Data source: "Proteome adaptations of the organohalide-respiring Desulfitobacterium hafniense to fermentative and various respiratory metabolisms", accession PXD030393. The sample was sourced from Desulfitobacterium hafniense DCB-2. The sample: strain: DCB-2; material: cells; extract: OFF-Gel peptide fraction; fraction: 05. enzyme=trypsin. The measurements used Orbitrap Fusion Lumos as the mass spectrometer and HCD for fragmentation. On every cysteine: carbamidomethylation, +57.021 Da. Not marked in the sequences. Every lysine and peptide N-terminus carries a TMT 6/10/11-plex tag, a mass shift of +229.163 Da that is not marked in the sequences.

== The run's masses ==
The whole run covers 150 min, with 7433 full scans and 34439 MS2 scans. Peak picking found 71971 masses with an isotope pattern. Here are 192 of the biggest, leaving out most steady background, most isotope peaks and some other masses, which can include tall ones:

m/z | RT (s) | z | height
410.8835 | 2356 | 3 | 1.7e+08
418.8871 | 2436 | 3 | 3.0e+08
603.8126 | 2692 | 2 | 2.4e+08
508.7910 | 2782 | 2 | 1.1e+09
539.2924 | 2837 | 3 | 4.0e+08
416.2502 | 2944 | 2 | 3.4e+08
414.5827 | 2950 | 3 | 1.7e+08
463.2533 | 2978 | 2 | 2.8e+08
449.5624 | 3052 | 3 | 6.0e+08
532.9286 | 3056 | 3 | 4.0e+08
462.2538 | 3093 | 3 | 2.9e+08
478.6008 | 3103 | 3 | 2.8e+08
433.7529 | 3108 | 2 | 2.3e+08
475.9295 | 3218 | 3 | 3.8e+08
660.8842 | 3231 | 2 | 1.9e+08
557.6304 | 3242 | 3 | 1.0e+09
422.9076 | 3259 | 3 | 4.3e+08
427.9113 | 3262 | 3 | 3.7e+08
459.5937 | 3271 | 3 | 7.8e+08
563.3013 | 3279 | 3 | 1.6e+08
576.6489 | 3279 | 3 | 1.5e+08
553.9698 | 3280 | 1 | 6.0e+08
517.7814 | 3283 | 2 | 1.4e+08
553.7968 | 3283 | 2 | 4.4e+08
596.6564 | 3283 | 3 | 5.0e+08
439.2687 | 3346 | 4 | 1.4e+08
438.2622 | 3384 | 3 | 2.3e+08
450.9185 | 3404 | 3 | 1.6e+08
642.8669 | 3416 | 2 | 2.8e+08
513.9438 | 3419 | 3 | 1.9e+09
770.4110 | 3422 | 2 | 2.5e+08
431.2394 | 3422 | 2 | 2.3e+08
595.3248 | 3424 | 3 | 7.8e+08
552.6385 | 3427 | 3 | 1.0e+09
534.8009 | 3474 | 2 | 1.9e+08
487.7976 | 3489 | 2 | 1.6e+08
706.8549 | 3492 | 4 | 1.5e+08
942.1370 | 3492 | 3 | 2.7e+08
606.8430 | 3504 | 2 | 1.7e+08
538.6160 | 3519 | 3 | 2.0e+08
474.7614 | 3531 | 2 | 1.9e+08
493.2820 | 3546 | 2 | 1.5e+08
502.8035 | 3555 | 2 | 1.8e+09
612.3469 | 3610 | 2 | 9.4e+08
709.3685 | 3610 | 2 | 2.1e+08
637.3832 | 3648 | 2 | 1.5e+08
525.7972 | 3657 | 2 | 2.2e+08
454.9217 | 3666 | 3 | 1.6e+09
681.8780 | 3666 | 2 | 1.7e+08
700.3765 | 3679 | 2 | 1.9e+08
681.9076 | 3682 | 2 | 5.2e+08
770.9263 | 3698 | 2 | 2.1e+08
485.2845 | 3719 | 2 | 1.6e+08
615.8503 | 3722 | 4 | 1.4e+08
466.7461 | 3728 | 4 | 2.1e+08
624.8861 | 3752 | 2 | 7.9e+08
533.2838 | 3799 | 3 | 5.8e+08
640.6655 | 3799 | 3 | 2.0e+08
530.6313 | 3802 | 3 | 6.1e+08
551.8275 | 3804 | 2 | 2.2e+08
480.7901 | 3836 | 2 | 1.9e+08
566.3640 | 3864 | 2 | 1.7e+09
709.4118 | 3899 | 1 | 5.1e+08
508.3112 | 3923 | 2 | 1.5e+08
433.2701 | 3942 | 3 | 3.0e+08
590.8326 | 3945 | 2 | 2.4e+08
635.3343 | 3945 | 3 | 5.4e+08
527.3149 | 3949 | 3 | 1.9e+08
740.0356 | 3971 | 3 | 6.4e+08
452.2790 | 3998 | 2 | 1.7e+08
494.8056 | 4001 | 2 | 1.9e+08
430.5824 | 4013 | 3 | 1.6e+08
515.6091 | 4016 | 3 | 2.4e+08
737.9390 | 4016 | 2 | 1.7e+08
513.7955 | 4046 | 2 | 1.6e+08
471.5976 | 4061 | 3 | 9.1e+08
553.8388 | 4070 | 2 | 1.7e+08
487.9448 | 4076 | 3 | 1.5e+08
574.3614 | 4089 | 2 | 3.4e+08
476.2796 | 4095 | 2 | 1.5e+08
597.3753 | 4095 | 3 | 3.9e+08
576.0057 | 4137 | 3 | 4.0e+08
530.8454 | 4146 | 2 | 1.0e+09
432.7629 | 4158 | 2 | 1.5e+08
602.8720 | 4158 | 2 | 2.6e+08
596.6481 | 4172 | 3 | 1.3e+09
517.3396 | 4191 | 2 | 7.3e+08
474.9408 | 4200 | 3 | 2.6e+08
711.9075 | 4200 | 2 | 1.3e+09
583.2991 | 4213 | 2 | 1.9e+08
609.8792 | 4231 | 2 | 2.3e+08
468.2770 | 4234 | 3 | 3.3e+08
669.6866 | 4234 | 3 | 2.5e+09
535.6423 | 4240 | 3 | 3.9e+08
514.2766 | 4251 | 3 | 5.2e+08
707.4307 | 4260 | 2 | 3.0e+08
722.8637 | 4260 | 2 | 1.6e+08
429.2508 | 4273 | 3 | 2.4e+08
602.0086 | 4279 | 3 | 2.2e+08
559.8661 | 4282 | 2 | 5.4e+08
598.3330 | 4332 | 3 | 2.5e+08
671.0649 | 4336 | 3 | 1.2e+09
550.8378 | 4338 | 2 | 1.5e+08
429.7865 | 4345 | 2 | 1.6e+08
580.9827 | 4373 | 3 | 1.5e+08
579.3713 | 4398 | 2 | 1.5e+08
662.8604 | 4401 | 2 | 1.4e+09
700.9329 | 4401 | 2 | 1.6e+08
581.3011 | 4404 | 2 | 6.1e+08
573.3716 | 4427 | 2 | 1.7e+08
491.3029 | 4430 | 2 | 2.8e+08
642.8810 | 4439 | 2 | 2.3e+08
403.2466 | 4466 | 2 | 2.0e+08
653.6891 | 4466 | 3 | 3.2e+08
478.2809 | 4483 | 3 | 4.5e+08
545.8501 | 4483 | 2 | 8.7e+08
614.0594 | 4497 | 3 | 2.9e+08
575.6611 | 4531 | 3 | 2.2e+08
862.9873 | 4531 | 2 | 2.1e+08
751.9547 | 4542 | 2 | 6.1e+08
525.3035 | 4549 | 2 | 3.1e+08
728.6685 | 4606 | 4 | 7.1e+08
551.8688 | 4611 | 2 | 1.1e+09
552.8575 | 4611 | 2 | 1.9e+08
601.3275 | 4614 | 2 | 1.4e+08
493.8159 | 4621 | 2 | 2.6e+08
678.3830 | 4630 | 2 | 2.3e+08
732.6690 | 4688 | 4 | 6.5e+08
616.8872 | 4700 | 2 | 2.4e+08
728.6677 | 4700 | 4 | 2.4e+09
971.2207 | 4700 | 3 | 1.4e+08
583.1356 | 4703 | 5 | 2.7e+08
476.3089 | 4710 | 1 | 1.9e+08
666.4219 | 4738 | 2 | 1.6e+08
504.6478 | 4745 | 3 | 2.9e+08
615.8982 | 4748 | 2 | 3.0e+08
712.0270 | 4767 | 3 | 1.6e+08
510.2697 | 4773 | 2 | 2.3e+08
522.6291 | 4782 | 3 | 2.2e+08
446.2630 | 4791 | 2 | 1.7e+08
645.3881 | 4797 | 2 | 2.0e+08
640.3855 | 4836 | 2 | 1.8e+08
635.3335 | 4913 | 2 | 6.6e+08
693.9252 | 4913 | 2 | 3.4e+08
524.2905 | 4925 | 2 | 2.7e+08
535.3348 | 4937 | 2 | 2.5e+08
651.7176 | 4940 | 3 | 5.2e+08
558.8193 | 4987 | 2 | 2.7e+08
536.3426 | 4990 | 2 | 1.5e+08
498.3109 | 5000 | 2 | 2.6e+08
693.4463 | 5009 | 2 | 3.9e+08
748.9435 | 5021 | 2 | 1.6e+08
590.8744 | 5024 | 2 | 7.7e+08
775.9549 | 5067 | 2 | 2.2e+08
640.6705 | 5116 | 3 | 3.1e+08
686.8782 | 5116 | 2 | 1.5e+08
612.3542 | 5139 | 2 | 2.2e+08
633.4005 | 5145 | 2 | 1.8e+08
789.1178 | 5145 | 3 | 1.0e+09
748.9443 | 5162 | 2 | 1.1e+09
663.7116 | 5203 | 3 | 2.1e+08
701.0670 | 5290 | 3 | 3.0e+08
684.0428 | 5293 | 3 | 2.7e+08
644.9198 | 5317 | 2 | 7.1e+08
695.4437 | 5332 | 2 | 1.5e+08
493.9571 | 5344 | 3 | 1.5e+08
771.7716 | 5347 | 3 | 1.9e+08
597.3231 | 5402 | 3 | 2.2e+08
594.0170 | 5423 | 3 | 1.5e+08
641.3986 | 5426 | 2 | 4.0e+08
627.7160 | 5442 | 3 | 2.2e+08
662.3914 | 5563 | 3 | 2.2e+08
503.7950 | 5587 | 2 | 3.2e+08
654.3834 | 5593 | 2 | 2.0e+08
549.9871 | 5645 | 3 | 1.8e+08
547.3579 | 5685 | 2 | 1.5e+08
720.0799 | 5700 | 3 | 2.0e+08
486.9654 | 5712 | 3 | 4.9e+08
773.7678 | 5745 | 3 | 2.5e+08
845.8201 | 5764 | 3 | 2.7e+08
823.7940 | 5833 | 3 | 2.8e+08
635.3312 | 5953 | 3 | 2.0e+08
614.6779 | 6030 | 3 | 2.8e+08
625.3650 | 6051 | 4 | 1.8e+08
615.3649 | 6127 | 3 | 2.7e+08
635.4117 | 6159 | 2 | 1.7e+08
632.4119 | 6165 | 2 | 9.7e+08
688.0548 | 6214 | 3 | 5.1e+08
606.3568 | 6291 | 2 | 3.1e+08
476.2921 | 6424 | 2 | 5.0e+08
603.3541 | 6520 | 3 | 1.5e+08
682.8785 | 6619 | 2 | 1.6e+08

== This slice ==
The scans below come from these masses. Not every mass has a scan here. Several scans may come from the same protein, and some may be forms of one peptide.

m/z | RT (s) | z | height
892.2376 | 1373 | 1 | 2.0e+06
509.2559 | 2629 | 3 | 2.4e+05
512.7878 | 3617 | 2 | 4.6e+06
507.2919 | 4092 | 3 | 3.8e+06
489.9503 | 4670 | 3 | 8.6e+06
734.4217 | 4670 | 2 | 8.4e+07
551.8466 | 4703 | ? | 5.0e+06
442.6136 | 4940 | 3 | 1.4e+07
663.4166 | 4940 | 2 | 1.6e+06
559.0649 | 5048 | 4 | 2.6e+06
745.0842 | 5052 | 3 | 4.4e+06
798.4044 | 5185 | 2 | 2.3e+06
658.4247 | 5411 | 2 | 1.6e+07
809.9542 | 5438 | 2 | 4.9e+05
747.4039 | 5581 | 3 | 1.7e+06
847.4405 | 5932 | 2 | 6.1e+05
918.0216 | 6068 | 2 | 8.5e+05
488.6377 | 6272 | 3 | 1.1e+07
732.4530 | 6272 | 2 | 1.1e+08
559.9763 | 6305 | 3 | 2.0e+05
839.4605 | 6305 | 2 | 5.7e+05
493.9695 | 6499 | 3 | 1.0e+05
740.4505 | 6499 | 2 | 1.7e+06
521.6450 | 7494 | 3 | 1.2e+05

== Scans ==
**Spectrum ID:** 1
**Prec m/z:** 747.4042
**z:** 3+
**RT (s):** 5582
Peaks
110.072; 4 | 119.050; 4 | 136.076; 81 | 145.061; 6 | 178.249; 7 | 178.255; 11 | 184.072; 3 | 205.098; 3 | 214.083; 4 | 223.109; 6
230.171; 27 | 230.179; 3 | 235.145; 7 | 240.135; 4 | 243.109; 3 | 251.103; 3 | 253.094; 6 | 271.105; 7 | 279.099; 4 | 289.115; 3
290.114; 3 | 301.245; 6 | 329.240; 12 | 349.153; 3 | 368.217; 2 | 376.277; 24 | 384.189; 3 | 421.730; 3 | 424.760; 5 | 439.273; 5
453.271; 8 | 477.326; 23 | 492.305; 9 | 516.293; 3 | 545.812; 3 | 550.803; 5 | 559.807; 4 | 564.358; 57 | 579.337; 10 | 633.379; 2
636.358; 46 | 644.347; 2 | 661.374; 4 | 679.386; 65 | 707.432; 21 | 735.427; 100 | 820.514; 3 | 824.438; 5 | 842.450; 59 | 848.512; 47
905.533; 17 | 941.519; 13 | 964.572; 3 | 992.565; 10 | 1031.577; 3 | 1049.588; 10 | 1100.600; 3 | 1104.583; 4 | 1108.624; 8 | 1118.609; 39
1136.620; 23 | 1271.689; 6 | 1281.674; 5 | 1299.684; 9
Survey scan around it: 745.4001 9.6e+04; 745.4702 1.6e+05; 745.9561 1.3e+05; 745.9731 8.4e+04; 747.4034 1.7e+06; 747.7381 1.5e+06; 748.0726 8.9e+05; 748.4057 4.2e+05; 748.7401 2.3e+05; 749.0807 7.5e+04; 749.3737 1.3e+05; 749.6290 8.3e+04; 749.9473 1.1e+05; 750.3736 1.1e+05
Peaks accounted for: y1 (376.277); y2 (477.326); y3 (564.358); y4 (679.386); y5 (842.450); y5^2 (421.730); y6 (941.519); y7 (1104.583); b1 (329.240); b2 (492.305); b3 (579.337); b4 (636.358); b5 (735.427); b6 (848.512); b7 (905.533); b8 (992.565); b9 (1049.588); b10 (1136.620); b11 (1299.684); y4-H2O (661.374); y5-H2O (824.438); b9-H2O (1031.577); b10-H2O (1118.609); b11-H2O (1281.674); a1 (301.245); a5 (707.432); a6 (820.514); a8 (964.572); a10 (1108.624); a11 (1271.689); int. SG (145.061); int. YS-CO (223.109); int. YS (251.103); int. YN[+0.9840] (279.099); int. GSGS (289.115); imm Y (136.076); cleaved tag (230.171)
Proposed sequence: VYSGVLGSGSYVYN[+0.9840]STK (firm, 99%)

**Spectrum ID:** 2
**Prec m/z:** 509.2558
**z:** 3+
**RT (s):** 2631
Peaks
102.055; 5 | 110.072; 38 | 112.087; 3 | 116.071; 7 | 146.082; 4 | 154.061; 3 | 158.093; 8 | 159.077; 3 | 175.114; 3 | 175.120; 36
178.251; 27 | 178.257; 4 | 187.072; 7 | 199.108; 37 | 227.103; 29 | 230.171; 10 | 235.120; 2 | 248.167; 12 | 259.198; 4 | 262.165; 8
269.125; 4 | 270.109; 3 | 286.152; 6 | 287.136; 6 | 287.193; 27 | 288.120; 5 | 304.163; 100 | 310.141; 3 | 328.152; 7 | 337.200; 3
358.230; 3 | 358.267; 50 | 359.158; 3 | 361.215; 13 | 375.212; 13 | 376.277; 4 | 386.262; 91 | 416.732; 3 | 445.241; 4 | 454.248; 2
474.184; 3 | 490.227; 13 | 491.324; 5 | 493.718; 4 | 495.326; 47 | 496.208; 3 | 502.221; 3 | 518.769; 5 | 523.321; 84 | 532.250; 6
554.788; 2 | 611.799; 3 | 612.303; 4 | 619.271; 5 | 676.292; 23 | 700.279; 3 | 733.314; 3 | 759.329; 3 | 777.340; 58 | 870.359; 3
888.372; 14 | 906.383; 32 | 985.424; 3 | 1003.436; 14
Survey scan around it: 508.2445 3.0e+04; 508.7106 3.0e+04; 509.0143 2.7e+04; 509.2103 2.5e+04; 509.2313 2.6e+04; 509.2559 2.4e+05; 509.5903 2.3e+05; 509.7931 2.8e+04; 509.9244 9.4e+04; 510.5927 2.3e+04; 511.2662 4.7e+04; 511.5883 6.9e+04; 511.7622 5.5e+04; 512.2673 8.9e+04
Peaks accounted for: y1 (175.120); y2 (304.163); y4 (490.227); y5 (619.271); y5^2 (310.141); y6 (676.292); y7 (777.340); y8 (906.383); y9 (1003.436); y9^2 (502.221); b1 (287.193); b2 (386.262); b3 (523.321); b3^2 (262.165); b5^2 (375.212); b7^2 (454.248); b8^2 (518.769); b10^2 (611.799); y1-NH3 (158.093); y2-H2O (286.152); y2-NH3 (287.136); y7-H2O (759.329); y8-H2O (888.372); y9-H2O (985.424); b6-H2O^2 (416.732); b7-H2O^2 (445.241); a1 (259.198); a2 (358.267); a3 (495.326); int. TG (159.077); int. GE (187.072); int. PE-CO (199.108); int. PE (227.103); int. HP (235.120); int. ETG-H2O (270.109); int. ETG (288.120); int. PET (328.152); int. TGEA (359.158); imm E (102.055); imm H (110.072); imm R-NH3 (112.087); cleaved tag (230.171)
Proposed sequence: GVHPETGEADER (firm, 99%)

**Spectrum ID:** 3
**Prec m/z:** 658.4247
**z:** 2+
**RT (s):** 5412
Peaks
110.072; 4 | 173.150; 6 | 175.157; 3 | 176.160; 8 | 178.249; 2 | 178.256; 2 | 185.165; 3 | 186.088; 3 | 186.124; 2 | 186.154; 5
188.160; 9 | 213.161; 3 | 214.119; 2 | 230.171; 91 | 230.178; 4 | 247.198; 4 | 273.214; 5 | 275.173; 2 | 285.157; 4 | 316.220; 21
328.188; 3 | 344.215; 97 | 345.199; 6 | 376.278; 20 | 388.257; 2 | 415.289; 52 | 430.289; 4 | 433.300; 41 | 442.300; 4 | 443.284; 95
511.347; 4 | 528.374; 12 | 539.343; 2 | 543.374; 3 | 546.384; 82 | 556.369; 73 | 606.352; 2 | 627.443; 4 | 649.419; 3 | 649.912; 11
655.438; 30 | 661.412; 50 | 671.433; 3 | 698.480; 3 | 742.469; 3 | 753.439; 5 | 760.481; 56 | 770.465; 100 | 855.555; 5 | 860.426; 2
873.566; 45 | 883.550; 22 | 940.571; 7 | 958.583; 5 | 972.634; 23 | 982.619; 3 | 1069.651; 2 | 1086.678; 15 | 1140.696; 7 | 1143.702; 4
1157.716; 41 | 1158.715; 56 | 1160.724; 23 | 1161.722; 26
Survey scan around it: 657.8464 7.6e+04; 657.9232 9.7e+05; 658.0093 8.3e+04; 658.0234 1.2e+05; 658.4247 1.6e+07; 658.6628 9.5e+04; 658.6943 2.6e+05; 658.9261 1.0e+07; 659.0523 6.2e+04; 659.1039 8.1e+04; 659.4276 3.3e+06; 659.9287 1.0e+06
Peaks accounted for: y1 (376.278); y2 (433.300); y3 (546.384); y4 (661.412); y5 (760.481); y6 (873.566); y7 (972.634); b1 (344.215); b2 (443.284); b3 (556.369); b4 (655.438); b5 (770.465); b6 (883.550); b7 (940.571); y5-H2O (742.469); y6-H2O (855.555); b3-NH3 (539.343); b5-NH3 (753.439); a1 (316.220); a2 (415.289); a3 (528.374); a4 (627.443); precursor-H2O^2 (649.419); precursor-NH3^2 (649.912); int. VI-CO (185.165); int. VI (213.161); int. IVD (328.188); cleaved tag (230.171)
Proposed sequence: NVIVDLGK (firm, 99%)

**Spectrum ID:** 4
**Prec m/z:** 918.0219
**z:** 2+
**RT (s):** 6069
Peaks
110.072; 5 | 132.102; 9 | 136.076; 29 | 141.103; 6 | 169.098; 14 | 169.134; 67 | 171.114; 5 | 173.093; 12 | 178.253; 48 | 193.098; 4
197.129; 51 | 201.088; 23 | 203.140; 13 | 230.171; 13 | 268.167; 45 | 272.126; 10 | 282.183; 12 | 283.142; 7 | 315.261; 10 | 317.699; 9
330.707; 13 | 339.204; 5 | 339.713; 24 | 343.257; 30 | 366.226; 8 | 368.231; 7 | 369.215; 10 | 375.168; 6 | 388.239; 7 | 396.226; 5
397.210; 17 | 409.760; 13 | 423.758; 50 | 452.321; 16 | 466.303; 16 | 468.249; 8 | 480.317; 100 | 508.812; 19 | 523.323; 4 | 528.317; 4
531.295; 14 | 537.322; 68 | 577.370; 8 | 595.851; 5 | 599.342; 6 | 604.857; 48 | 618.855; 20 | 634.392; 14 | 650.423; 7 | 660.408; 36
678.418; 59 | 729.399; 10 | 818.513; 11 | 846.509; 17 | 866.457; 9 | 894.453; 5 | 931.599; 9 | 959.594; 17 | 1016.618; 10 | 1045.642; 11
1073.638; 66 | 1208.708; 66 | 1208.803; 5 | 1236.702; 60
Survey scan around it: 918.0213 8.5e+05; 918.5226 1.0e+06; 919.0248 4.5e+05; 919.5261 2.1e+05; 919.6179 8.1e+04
Peaks accounted for: y1 (132.102); y2 (203.140); y6 (599.342); b1 (343.257); b2 (480.317); b3 (577.370); b4 (678.418); b6 (846.509); b7 (959.594); b8 (1016.618); b8^2 (508.812); b9 (1073.638); b9^2 (537.322); b10 (1236.702); b10^2 (618.855); b4-H2O (660.408); b9-H2O^2 (528.317); a1 (315.261); a2 (452.321); a4 (650.423); a6 (818.513); a7 (931.599); a9 (1045.642); a10 (1208.708); int. PA-CO (141.103); int. PA (169.098); int. PV-CO (169.134); int. LG (171.114); int. AE-CO (173.093); int. PV (197.129); int. AE (201.088); int. PVA (268.167); int. AEA (272.126); int. PAL (282.183); int. PALG (339.204); int. GGYP (375.168); int. PALGG (396.226); int. PVAE (397.210); int. PVAEA (468.249); imm H (110.072); imm Y (136.076); cleaved tag (230.171)
Proposed sequence: LHPTPALGGYPVAEAL (firm, 99%)

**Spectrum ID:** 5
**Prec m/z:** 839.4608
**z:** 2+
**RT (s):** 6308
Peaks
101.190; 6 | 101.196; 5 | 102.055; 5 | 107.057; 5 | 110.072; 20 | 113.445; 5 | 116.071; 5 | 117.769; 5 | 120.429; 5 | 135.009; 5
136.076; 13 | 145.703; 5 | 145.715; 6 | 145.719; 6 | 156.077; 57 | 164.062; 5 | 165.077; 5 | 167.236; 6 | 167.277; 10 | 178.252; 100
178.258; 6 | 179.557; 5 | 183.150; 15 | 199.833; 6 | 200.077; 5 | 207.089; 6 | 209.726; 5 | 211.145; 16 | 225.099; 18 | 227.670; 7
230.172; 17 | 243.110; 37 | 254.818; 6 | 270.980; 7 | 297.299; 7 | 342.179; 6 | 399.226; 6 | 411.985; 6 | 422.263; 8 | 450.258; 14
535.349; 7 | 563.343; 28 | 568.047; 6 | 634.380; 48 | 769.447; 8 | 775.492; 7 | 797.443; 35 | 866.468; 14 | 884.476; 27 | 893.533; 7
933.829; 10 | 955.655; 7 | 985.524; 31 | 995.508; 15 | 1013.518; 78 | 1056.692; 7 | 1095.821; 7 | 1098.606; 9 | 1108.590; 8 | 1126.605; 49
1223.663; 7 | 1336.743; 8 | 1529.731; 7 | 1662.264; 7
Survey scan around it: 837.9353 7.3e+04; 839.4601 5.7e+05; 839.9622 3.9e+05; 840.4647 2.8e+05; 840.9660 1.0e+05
Peaks accounted for: y1 (156.077); y2 (243.110); y3 (342.179); b2 (450.258); b3 (563.343); b4 (634.380); b5 (797.443); b6 (884.476); b7 (1013.518); b8 (1126.605); b9 (1223.663); b10 (1336.743); y2-H2O (225.099); b6-H2O (866.468); b7-H2O (995.508); b8-H2O (1108.590); a2 (422.263); a3 (535.349); a5 (769.447); a7 (985.524); a8 (1098.606); int. LP-CO (183.150); int. LP (211.145); imm E (102.055); imm H (110.072); imm Y (136.076); cleaved tag (230.172)
Proposed sequence: GYLAYSELPLVSH (firm, 99%)

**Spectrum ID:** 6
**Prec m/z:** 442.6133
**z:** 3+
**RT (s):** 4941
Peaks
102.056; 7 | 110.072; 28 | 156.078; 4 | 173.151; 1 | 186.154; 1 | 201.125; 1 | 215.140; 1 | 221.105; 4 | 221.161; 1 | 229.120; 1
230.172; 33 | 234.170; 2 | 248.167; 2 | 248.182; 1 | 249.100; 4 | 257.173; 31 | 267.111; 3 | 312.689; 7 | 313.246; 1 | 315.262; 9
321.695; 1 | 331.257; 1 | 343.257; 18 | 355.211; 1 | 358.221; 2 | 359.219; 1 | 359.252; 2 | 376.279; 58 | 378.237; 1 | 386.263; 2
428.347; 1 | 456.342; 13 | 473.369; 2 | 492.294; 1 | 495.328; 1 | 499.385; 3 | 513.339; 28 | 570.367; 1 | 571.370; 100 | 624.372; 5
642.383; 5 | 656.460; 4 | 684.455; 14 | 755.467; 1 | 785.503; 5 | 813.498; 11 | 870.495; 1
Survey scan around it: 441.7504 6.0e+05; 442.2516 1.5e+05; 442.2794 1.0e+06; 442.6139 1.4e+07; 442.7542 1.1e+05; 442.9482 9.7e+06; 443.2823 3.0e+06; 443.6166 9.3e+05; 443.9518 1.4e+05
Peaks accounted for: y1 (376.279); y2 (513.339); y2^2 (257.173); y3 (642.383); y3^2 (321.695); y4 (755.467); y4^2 (378.237); y5 (870.495); y6^2 (492.294); b1 (343.257); b2 (456.342); b3 (571.370); b4 (684.455); b5 (813.498); y1-NH3 (359.252); y2-H2O (495.328); y3-H2O (624.372); y3-H2O^2 (312.689); a1 (315.262); a2 (428.347); a4 (656.460); a5 (785.503); int. LD-CO (201.125); int. LD (229.120); int. EH-H2O (249.100); int. EH (267.111); imm E (102.056); imm H (110.072); cleaved tag (230.172)
Proposed sequence: ILDLEHK (firm, 99%)

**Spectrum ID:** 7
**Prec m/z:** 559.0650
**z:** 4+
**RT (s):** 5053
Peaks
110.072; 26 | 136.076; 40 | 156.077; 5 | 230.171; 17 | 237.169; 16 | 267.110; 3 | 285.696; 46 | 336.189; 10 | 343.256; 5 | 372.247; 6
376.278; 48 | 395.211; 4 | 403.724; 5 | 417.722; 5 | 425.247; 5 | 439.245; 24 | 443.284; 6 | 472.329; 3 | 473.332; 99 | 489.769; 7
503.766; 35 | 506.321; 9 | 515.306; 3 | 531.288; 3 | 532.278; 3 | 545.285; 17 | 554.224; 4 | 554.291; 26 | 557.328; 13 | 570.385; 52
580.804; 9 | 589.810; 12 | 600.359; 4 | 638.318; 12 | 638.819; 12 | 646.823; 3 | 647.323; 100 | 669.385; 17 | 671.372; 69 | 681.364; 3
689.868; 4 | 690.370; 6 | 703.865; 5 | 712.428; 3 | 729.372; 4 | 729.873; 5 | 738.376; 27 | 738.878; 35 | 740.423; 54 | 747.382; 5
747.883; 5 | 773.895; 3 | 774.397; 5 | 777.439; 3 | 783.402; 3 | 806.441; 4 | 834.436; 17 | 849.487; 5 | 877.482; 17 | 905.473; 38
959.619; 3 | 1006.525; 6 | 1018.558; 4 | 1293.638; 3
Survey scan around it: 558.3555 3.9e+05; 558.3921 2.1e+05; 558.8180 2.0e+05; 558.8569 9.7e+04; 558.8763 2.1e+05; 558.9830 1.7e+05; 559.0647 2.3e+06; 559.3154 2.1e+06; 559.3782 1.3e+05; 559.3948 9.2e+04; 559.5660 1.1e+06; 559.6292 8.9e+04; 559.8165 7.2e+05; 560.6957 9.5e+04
Peaks accounted for: y1 (376.278); y2 (473.332); y2^2 (237.169); y3 (570.385); y3^2 (285.696); b1 (343.256); b2 (506.321); b3 (669.385); b4 (740.423); b5 (877.482); b5^2 (439.245); b6 (1006.525); b6^2 (503.766); b7^2 (554.291); b8^2 (589.810); b9 (1293.638); b9^2 (647.323); b10^2 (703.865); b11^2 (747.382); b7-H2O^2 (545.285); b8-H2O^2 (580.804); b9-H2O^2 (638.318); b11-H2O^2 (738.376); b12-H2O^2 (773.895); a4 (712.428); a5 (849.487); int. HE (267.110); imm H (110.072); imm Y (136.076); cleaved tag (230.171); b9-H2O^2 iso1 (638.819); b11-H2O^2 iso1 (738.878); b11^2 iso1 (747.883); b12-H2O^2 iso1 (774.397)
Proposed sequence: LYYAHETADISAVPPK (firm, 99%)

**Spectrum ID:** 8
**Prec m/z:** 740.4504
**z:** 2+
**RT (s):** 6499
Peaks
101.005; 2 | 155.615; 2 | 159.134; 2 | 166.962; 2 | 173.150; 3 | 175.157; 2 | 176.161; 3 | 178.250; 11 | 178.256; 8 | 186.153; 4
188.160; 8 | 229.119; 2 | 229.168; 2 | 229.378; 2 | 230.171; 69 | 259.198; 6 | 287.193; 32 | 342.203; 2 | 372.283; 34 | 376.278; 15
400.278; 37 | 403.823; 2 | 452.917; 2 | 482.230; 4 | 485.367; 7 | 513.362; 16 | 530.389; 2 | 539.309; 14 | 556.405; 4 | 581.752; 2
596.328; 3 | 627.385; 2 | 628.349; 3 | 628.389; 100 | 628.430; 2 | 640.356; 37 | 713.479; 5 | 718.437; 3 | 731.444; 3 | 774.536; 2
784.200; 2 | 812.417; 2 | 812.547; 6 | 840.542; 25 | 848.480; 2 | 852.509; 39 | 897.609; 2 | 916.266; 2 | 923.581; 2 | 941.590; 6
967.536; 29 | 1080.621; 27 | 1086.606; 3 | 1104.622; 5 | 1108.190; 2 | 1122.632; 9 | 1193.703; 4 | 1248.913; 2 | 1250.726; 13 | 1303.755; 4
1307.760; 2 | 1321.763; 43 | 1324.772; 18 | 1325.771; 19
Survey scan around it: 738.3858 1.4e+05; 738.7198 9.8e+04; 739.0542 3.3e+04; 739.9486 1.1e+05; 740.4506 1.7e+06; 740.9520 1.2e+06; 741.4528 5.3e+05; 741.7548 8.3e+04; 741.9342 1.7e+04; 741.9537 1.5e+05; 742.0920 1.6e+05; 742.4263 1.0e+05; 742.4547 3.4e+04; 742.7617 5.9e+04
Peaks accounted for: y1 (376.278); y2 (539.309); y3 (640.356); y5 (852.509); y6 (967.536); y7 (1080.621); y8 (1193.703); b1 (287.193); b2 (400.278); b3 (513.362); b4 (628.389); b6 (840.542); b7 (941.590); b8 (1104.622); b7-H2O (923.581); b8-H2O (1086.606); a1 (259.198); a2 (372.283); a3 (485.367); a6 (812.547); precursor-H2O^2 (731.444); int. ID (229.119); int. IID (342.203); cleaved tag (230.171)
Proposed sequence: GIIDLVTM[+31.9898]K (good, 90%)

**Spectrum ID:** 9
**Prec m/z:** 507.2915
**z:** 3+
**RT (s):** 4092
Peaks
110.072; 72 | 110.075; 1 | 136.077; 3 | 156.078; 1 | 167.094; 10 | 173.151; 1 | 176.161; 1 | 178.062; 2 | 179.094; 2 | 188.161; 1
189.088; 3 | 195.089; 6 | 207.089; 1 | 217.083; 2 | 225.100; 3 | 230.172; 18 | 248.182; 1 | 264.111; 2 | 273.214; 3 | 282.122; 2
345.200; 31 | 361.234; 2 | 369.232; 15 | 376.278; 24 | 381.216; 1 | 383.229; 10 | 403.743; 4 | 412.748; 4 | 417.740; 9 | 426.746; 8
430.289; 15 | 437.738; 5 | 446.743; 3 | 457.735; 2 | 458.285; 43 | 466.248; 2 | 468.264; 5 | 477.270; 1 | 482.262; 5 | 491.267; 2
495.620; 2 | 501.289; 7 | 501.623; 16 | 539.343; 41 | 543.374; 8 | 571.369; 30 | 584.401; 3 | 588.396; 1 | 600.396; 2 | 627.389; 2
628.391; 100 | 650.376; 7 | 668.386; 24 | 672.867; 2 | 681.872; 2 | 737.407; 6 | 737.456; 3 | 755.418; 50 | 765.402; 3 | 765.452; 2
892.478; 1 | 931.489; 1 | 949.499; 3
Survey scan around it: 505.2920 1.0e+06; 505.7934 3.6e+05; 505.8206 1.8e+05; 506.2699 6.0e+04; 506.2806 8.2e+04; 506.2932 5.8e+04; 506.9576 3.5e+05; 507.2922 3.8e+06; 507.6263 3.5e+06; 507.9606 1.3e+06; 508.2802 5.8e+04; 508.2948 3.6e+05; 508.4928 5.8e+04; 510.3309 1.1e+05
Peaks accounted for: y1 (376.278); y2 (539.343); y3 (668.386); y4 (755.418); y5 (892.478); y5^2 (446.743); y6 (949.499); b1 (345.200); b2 (458.285); b3 (571.369); b4 (628.391); b5 (765.452); b5^2 (383.229); b6^2 (426.746); b7^2 (491.267); y3-H2O (650.376); y4-H2O (737.407); y5-H2O^2 (437.738); y6-H2O (931.489); y6-H2O^2 (466.248); b6-H2O^2 (417.740); b7-H2O^2 (482.262); a2 (430.289); a3 (543.374); a4 (600.396); a5 (737.456); precursor-H2O^3 (501.289); int. GH-CO (167.094); int. SE-CO (189.088); int. GH (195.089); int. HS-H2O (207.089); int. SE (217.083); int. HS (225.100); int. GHS-H2O (264.111); int. GHS (282.122); imm H (110.072); imm Y (136.077); cleaved tag (230.172)
Proposed sequence: DLIGHSEYK (firm, 99%)

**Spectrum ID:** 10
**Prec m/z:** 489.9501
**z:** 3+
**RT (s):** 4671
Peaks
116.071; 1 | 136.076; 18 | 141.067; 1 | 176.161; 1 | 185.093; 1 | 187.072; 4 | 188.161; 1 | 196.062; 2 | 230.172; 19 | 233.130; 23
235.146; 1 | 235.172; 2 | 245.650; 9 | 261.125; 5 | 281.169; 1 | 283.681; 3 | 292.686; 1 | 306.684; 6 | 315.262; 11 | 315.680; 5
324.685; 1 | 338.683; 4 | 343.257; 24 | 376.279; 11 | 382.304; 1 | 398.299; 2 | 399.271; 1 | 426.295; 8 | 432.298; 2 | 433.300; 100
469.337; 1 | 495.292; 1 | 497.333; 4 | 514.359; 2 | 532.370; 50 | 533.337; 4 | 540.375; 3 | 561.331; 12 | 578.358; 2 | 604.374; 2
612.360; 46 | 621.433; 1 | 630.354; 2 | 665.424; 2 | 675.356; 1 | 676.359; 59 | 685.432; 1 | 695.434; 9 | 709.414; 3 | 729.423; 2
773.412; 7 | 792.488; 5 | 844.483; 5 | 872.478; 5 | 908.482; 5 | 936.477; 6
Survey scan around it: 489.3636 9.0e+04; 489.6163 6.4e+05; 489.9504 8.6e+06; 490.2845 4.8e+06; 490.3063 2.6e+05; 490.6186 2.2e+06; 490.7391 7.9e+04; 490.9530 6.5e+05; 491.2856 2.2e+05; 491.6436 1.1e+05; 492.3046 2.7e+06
Peaks accounted for: y1 (376.279); y2 (433.300); y3 (532.370); y4 (695.434); y5 (792.488); b1 (343.257); b3 (561.331); b4 (676.359); b5 (773.412); b6 (936.477); y3-H2O (514.359); b2-CH4SO (426.295); b3-CH4SO (497.333); b4-CH4SO (612.360); b5-CH4SO (709.414); b6-CH4SO (872.478); a1 (315.262); a3 (533.337); a6 (908.482); int. AD (187.072); int. PY-CO (233.130); int. PY (261.125); imm Y (136.076); cleaved tag (230.172)
Proposed sequence: IM[+15.9949]ADPYVGK (firm, 99%)

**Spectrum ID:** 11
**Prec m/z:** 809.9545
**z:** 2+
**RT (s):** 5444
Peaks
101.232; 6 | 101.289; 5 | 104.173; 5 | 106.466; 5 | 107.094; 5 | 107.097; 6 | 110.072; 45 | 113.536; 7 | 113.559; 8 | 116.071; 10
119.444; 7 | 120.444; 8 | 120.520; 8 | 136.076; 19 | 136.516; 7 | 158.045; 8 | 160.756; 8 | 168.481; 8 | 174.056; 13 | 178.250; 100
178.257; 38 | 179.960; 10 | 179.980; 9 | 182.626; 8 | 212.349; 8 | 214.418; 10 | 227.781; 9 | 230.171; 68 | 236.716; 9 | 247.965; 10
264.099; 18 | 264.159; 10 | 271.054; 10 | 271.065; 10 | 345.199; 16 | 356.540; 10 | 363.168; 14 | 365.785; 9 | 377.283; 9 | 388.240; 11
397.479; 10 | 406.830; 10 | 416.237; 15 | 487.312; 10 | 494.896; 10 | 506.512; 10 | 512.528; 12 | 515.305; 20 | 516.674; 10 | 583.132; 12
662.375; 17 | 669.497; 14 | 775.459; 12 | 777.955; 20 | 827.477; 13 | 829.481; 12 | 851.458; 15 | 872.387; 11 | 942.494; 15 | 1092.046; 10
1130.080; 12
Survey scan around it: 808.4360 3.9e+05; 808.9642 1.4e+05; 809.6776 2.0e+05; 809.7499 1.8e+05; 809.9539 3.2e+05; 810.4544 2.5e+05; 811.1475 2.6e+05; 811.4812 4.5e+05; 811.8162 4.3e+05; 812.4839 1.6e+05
Peaks accounted for: b1 (345.199); b2 (416.237); b3 (515.305); b4 (662.375); b5 (775.459); a2 (388.240); a3 (487.312); precursor-CH4SO^2 (777.955); imm Y (136.076); cleaved tag (230.171)
Proposed sequence: DAVFIYTGM[+15.9949]K (good, 90%)

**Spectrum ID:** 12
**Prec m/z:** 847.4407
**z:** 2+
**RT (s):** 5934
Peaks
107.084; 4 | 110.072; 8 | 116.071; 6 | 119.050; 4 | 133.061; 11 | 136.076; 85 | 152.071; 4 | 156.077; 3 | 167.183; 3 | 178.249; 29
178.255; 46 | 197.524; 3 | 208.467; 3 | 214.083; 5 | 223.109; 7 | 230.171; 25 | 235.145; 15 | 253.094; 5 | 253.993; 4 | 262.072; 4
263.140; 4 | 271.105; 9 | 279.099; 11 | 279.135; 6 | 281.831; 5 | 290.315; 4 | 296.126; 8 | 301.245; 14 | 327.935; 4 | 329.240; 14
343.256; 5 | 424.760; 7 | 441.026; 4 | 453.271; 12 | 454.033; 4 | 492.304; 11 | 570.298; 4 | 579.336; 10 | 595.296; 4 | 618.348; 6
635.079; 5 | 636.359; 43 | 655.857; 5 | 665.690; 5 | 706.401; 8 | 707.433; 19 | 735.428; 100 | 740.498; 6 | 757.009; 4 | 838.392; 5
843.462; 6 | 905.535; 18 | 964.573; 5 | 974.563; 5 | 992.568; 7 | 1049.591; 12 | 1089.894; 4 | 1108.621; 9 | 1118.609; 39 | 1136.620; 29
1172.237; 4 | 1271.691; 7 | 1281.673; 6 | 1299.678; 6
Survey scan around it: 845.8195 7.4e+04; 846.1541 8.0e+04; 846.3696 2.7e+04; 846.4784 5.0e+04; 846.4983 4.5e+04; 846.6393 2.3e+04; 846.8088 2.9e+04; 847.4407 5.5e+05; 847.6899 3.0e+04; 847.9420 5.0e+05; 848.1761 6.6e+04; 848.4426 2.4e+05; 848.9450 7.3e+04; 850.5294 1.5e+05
Compared with scan 1, this peptide measures about 546.32 Da lighter. Recurring here: that scan's b3, b4, b5, b7, b8, b9, b10 and b11. Moved by the same mass: that scan's y4 to 133.061 (y1 here), y5 to 296.126 (y2 here).
Peaks accounted for: y1 (133.061); y2 (296.126); b1 (329.240); b2 (492.304); b3 (579.336); b4 (636.359); b5 (735.428); b7 (905.535); b8 (992.568); b9 (1049.591); b10 (1136.620); b11 (1299.678); y2-NH3 (279.099); b4-H2O (618.348); b8-H2O (974.563); b10-H2O (1118.609); b11-H2O (1281.673); a1 (301.245); a5 (707.433); a8 (964.573); a10 (1108.621); a11 (1271.691); int. YV-CO (235.145); int. YV (263.140); imm Y (136.076); cleaved tag (230.171)
Proposed sequence: VYSGVLGSGSYVYN (firm, 99%)

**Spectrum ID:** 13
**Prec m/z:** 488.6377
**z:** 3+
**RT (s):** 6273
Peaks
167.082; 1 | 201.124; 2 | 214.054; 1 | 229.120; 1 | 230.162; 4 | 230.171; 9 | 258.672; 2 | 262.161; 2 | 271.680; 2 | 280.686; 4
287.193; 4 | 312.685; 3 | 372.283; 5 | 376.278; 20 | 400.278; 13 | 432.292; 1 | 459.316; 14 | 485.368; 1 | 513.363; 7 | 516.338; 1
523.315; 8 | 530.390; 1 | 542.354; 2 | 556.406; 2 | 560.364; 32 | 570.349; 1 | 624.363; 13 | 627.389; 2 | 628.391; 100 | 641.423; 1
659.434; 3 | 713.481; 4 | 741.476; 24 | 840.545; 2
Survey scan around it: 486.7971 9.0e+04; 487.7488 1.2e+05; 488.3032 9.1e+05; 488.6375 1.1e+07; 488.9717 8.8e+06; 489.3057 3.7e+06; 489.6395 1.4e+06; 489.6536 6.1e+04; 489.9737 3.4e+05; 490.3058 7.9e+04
Against scan 8, this peptide measures about 15.99 Da lighter. The peaks in common include that scan's b1, b2, b3, b4, b6 and y1. Shifted by that mass: that scan's y2 to 523.315, y3 to 624.363.
Peaks accounted for: y1 (376.278); y2 (523.315); y2^2 (262.161); y3 (624.363); y3^2 (312.685); b1 (287.193); b2 (400.278); b3 (513.363); b4 (628.391); b5 (741.476); b6 (840.545); y2-CH4SO (459.316); y2-CH4SO^2 (230.162); y3-CH4SO (560.364); y3-CH4SO^2 (280.686); y4-CH4SO (659.434); a2 (372.283); a3 (485.368); a5 (713.481); int. VT (201.124); int. ID (229.120); cleaved tag (230.171)
Proposed sequence: GIIDLVTM[+15.9949]K (firm, 99%)

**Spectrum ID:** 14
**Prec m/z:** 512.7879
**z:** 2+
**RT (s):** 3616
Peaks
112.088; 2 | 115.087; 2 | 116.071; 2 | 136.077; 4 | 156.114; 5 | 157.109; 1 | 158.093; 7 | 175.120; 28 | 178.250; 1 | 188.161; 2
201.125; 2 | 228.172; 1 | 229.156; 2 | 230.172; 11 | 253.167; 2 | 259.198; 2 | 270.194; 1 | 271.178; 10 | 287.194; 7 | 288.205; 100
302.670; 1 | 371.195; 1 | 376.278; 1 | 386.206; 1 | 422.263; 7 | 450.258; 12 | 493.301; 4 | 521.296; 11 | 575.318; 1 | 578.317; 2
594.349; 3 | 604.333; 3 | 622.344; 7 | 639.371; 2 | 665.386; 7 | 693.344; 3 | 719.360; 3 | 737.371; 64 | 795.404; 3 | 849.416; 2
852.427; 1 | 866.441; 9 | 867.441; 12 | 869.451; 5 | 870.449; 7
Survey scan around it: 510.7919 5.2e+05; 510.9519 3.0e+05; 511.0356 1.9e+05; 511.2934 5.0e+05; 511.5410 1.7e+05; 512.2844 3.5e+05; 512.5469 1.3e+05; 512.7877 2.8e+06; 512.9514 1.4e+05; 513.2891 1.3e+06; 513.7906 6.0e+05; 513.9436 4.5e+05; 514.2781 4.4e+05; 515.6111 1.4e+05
Peaks accounted for: y1 (175.120); y2 (288.205); y5 (575.318); b1 (287.194); b2 (450.258); b3 (521.296); b4 (622.344); b5 (737.371); y1-H2O (157.109); y1-NH3 (158.093); y2-H2O (270.194); y2-NH3 (271.178); y3-NH3 (386.206); b4-H2O (604.333); b5-H2O (719.360); a1 (259.198); a2 (422.263); a3 (493.301); a4 (594.349); imm R-NH3 (112.088); imm Y (136.077); cleaved tag (230.172)
Proposed sequence: GYATDLR (firm, 99%)

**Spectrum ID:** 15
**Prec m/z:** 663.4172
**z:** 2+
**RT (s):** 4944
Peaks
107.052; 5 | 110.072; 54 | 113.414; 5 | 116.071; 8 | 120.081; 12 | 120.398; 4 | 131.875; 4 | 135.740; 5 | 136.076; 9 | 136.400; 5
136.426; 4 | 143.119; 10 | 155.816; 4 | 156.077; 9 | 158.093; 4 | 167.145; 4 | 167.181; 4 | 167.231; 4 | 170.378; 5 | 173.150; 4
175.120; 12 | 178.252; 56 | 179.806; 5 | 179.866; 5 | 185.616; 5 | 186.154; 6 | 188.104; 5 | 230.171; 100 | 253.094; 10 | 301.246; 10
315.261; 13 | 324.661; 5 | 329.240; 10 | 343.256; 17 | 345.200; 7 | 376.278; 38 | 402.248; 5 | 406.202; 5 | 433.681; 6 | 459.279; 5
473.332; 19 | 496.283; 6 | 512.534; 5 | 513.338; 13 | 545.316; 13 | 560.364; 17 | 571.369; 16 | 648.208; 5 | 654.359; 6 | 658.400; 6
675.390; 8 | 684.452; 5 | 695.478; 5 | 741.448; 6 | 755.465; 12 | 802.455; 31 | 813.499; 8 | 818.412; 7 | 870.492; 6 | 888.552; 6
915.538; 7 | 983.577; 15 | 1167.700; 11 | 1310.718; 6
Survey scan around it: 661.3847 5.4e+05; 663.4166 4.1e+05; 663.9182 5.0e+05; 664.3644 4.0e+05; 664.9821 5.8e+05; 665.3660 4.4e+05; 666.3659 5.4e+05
Same neutral mass as scan 6, at another charge and at about the same time. Shared peaks include that scan's b1, b3, b4, b5, y1, y2, y4 and y5.
Peaks accounted for: y1 (376.278); y2 (513.338); y4 (755.465); y5 (870.492); y6 (983.577); b1 (343.256); b3 (571.369); b4 (684.452); b5 (813.499); a1 (315.261); imm H (110.072); cleaved tag (230.171)
Proposed sequence: ILDLEHK (firm, 99%)

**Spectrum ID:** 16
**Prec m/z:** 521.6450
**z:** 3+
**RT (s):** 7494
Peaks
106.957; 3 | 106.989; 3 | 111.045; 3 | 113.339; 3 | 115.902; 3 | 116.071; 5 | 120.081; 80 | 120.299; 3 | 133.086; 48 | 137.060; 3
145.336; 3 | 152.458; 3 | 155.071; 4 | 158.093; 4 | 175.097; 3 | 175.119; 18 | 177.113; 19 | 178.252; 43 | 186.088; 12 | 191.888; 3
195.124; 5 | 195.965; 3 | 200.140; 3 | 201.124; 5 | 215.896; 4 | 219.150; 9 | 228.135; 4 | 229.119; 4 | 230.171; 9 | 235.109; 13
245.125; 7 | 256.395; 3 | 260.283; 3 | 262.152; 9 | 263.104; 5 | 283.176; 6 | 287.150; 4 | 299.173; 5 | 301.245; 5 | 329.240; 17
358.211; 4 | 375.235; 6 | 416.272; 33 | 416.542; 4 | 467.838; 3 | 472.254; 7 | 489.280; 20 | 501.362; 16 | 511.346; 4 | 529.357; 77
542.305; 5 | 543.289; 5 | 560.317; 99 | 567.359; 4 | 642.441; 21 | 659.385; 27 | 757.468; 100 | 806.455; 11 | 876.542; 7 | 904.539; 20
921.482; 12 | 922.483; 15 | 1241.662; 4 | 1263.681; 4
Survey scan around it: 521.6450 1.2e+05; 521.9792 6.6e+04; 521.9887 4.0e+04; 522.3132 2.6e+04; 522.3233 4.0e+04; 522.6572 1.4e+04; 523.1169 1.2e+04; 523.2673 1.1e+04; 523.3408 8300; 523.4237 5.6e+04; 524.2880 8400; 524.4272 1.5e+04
Peaks accounted for: y1 (175.119); y2 (262.152); y3 (375.235); y4 (489.280); y5 (560.317); y6 (659.385); y7 (806.455); y8 (921.482); b1 (329.240); b2 (416.272); b3 (529.357); b4 (642.441); b5 (757.468); b6 (904.539); y1-NH3 (158.093); y2-NH3 (245.125); y3-NH3 (358.211); y4-NH3 (472.254); y5-H2O (542.305); y5-NH3 (543.289); b3-H2O (511.346); a1 (301.245); a3 (501.362); a6 (876.542); int. AN (186.088); int. NL-CO (200.140); int. SL (201.124); int. NL (228.135); int. ID (229.119); int. DF-CO (235.109); int. DF (263.104); int. ANL (299.173); imm F (120.081); cleaved tag (230.171)
Proposed sequence: VSLIDFVANLSR (firm, 99%)

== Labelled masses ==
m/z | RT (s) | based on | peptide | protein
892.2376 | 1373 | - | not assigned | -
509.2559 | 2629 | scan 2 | GVHPETGEADER | fusA
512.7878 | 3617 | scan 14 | GYATDLR | fusA
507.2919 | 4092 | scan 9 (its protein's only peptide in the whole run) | DLIGHSEYK | Transposase IS1634 family protein (B8FNX6) (rests on one peptide)
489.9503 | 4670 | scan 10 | IM[+15.9949]ADPYVGK | fusA
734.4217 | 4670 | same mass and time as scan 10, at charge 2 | IM[+15.9949]ADPYVGK | fusA
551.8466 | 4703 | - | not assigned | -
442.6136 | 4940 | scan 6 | ILDLEHK | Glyceraldehyde-3-phosphate dehydrogenase (B8FWG9)
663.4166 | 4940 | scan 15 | ILDLEHK | Glyceraldehyde-3-phosphate dehydrogenase (B8FWG9)
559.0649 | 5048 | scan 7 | LYYAHETADISAVPPK | isochorismate synthase (B8FTY7)
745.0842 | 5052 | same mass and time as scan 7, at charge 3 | LYYAHETADISAVPPK | isochorismate synthase (B8FTY7)
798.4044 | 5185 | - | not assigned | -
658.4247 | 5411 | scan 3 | NVIVDLGK | nusA
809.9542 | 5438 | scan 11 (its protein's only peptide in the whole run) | DAVFIYTGM[+15.9949]K | Transcriptional regulator, MerR family (B8FZR9) (rests on one peptide)
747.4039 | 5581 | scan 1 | VYSGVLGSGSYVYN[+0.9840]STK | fusA
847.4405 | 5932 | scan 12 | VYSGVLGSGSYVYN | fusA
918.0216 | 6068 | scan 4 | LHPTPALGGYPVAEAL | isochorismate synthase (B8FTY7)
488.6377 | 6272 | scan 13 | GIIDLVTM[+15.9949]K | fusA
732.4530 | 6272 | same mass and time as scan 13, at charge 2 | GIIDLVTM[+15.9949]K | fusA
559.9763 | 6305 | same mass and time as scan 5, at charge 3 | GYLAYSELPLVSH | Glyceraldehyde-3-phosphate dehydrogenase (B8FWG9)
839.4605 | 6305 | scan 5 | GYLAYSELPLVSH | Glyceraldehyde-3-phosphate dehydrogenase (B8FWG9)
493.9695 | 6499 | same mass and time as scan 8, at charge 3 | GIIDLVTM[+31.9898]K | fusA
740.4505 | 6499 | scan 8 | GIIDLVTM[+31.9898]K | fusA
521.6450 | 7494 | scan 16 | VSLIDFVANLSR | Glyceraldehyde-3-phosphate dehydrogenase (B8FWG9)

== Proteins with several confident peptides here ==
- Scans 1, 2, 8, 10, 12, 13 and 14: 6 peptides of Elongation factor G (fusA, B8G1W3). These scans cover residues 174-182, 289-300, 315-323, 329-345 and 652-658 of its 692 residues.
- Scans 4 and 7: 2 peptides of isochorismate synthase (Dhaf_0469, B8FTY7). These scans cover residues 96-111 and 296-311 of its 386 residues.
- Scans 5, 6, 15 and 16: 3 peptides of Glyceraldehyde-3-phosphate dehydrogenase (Dhaf_2756, B8FWG9). These scans cover residues 188-194, 240-251 and 272-284 of its 336 residues.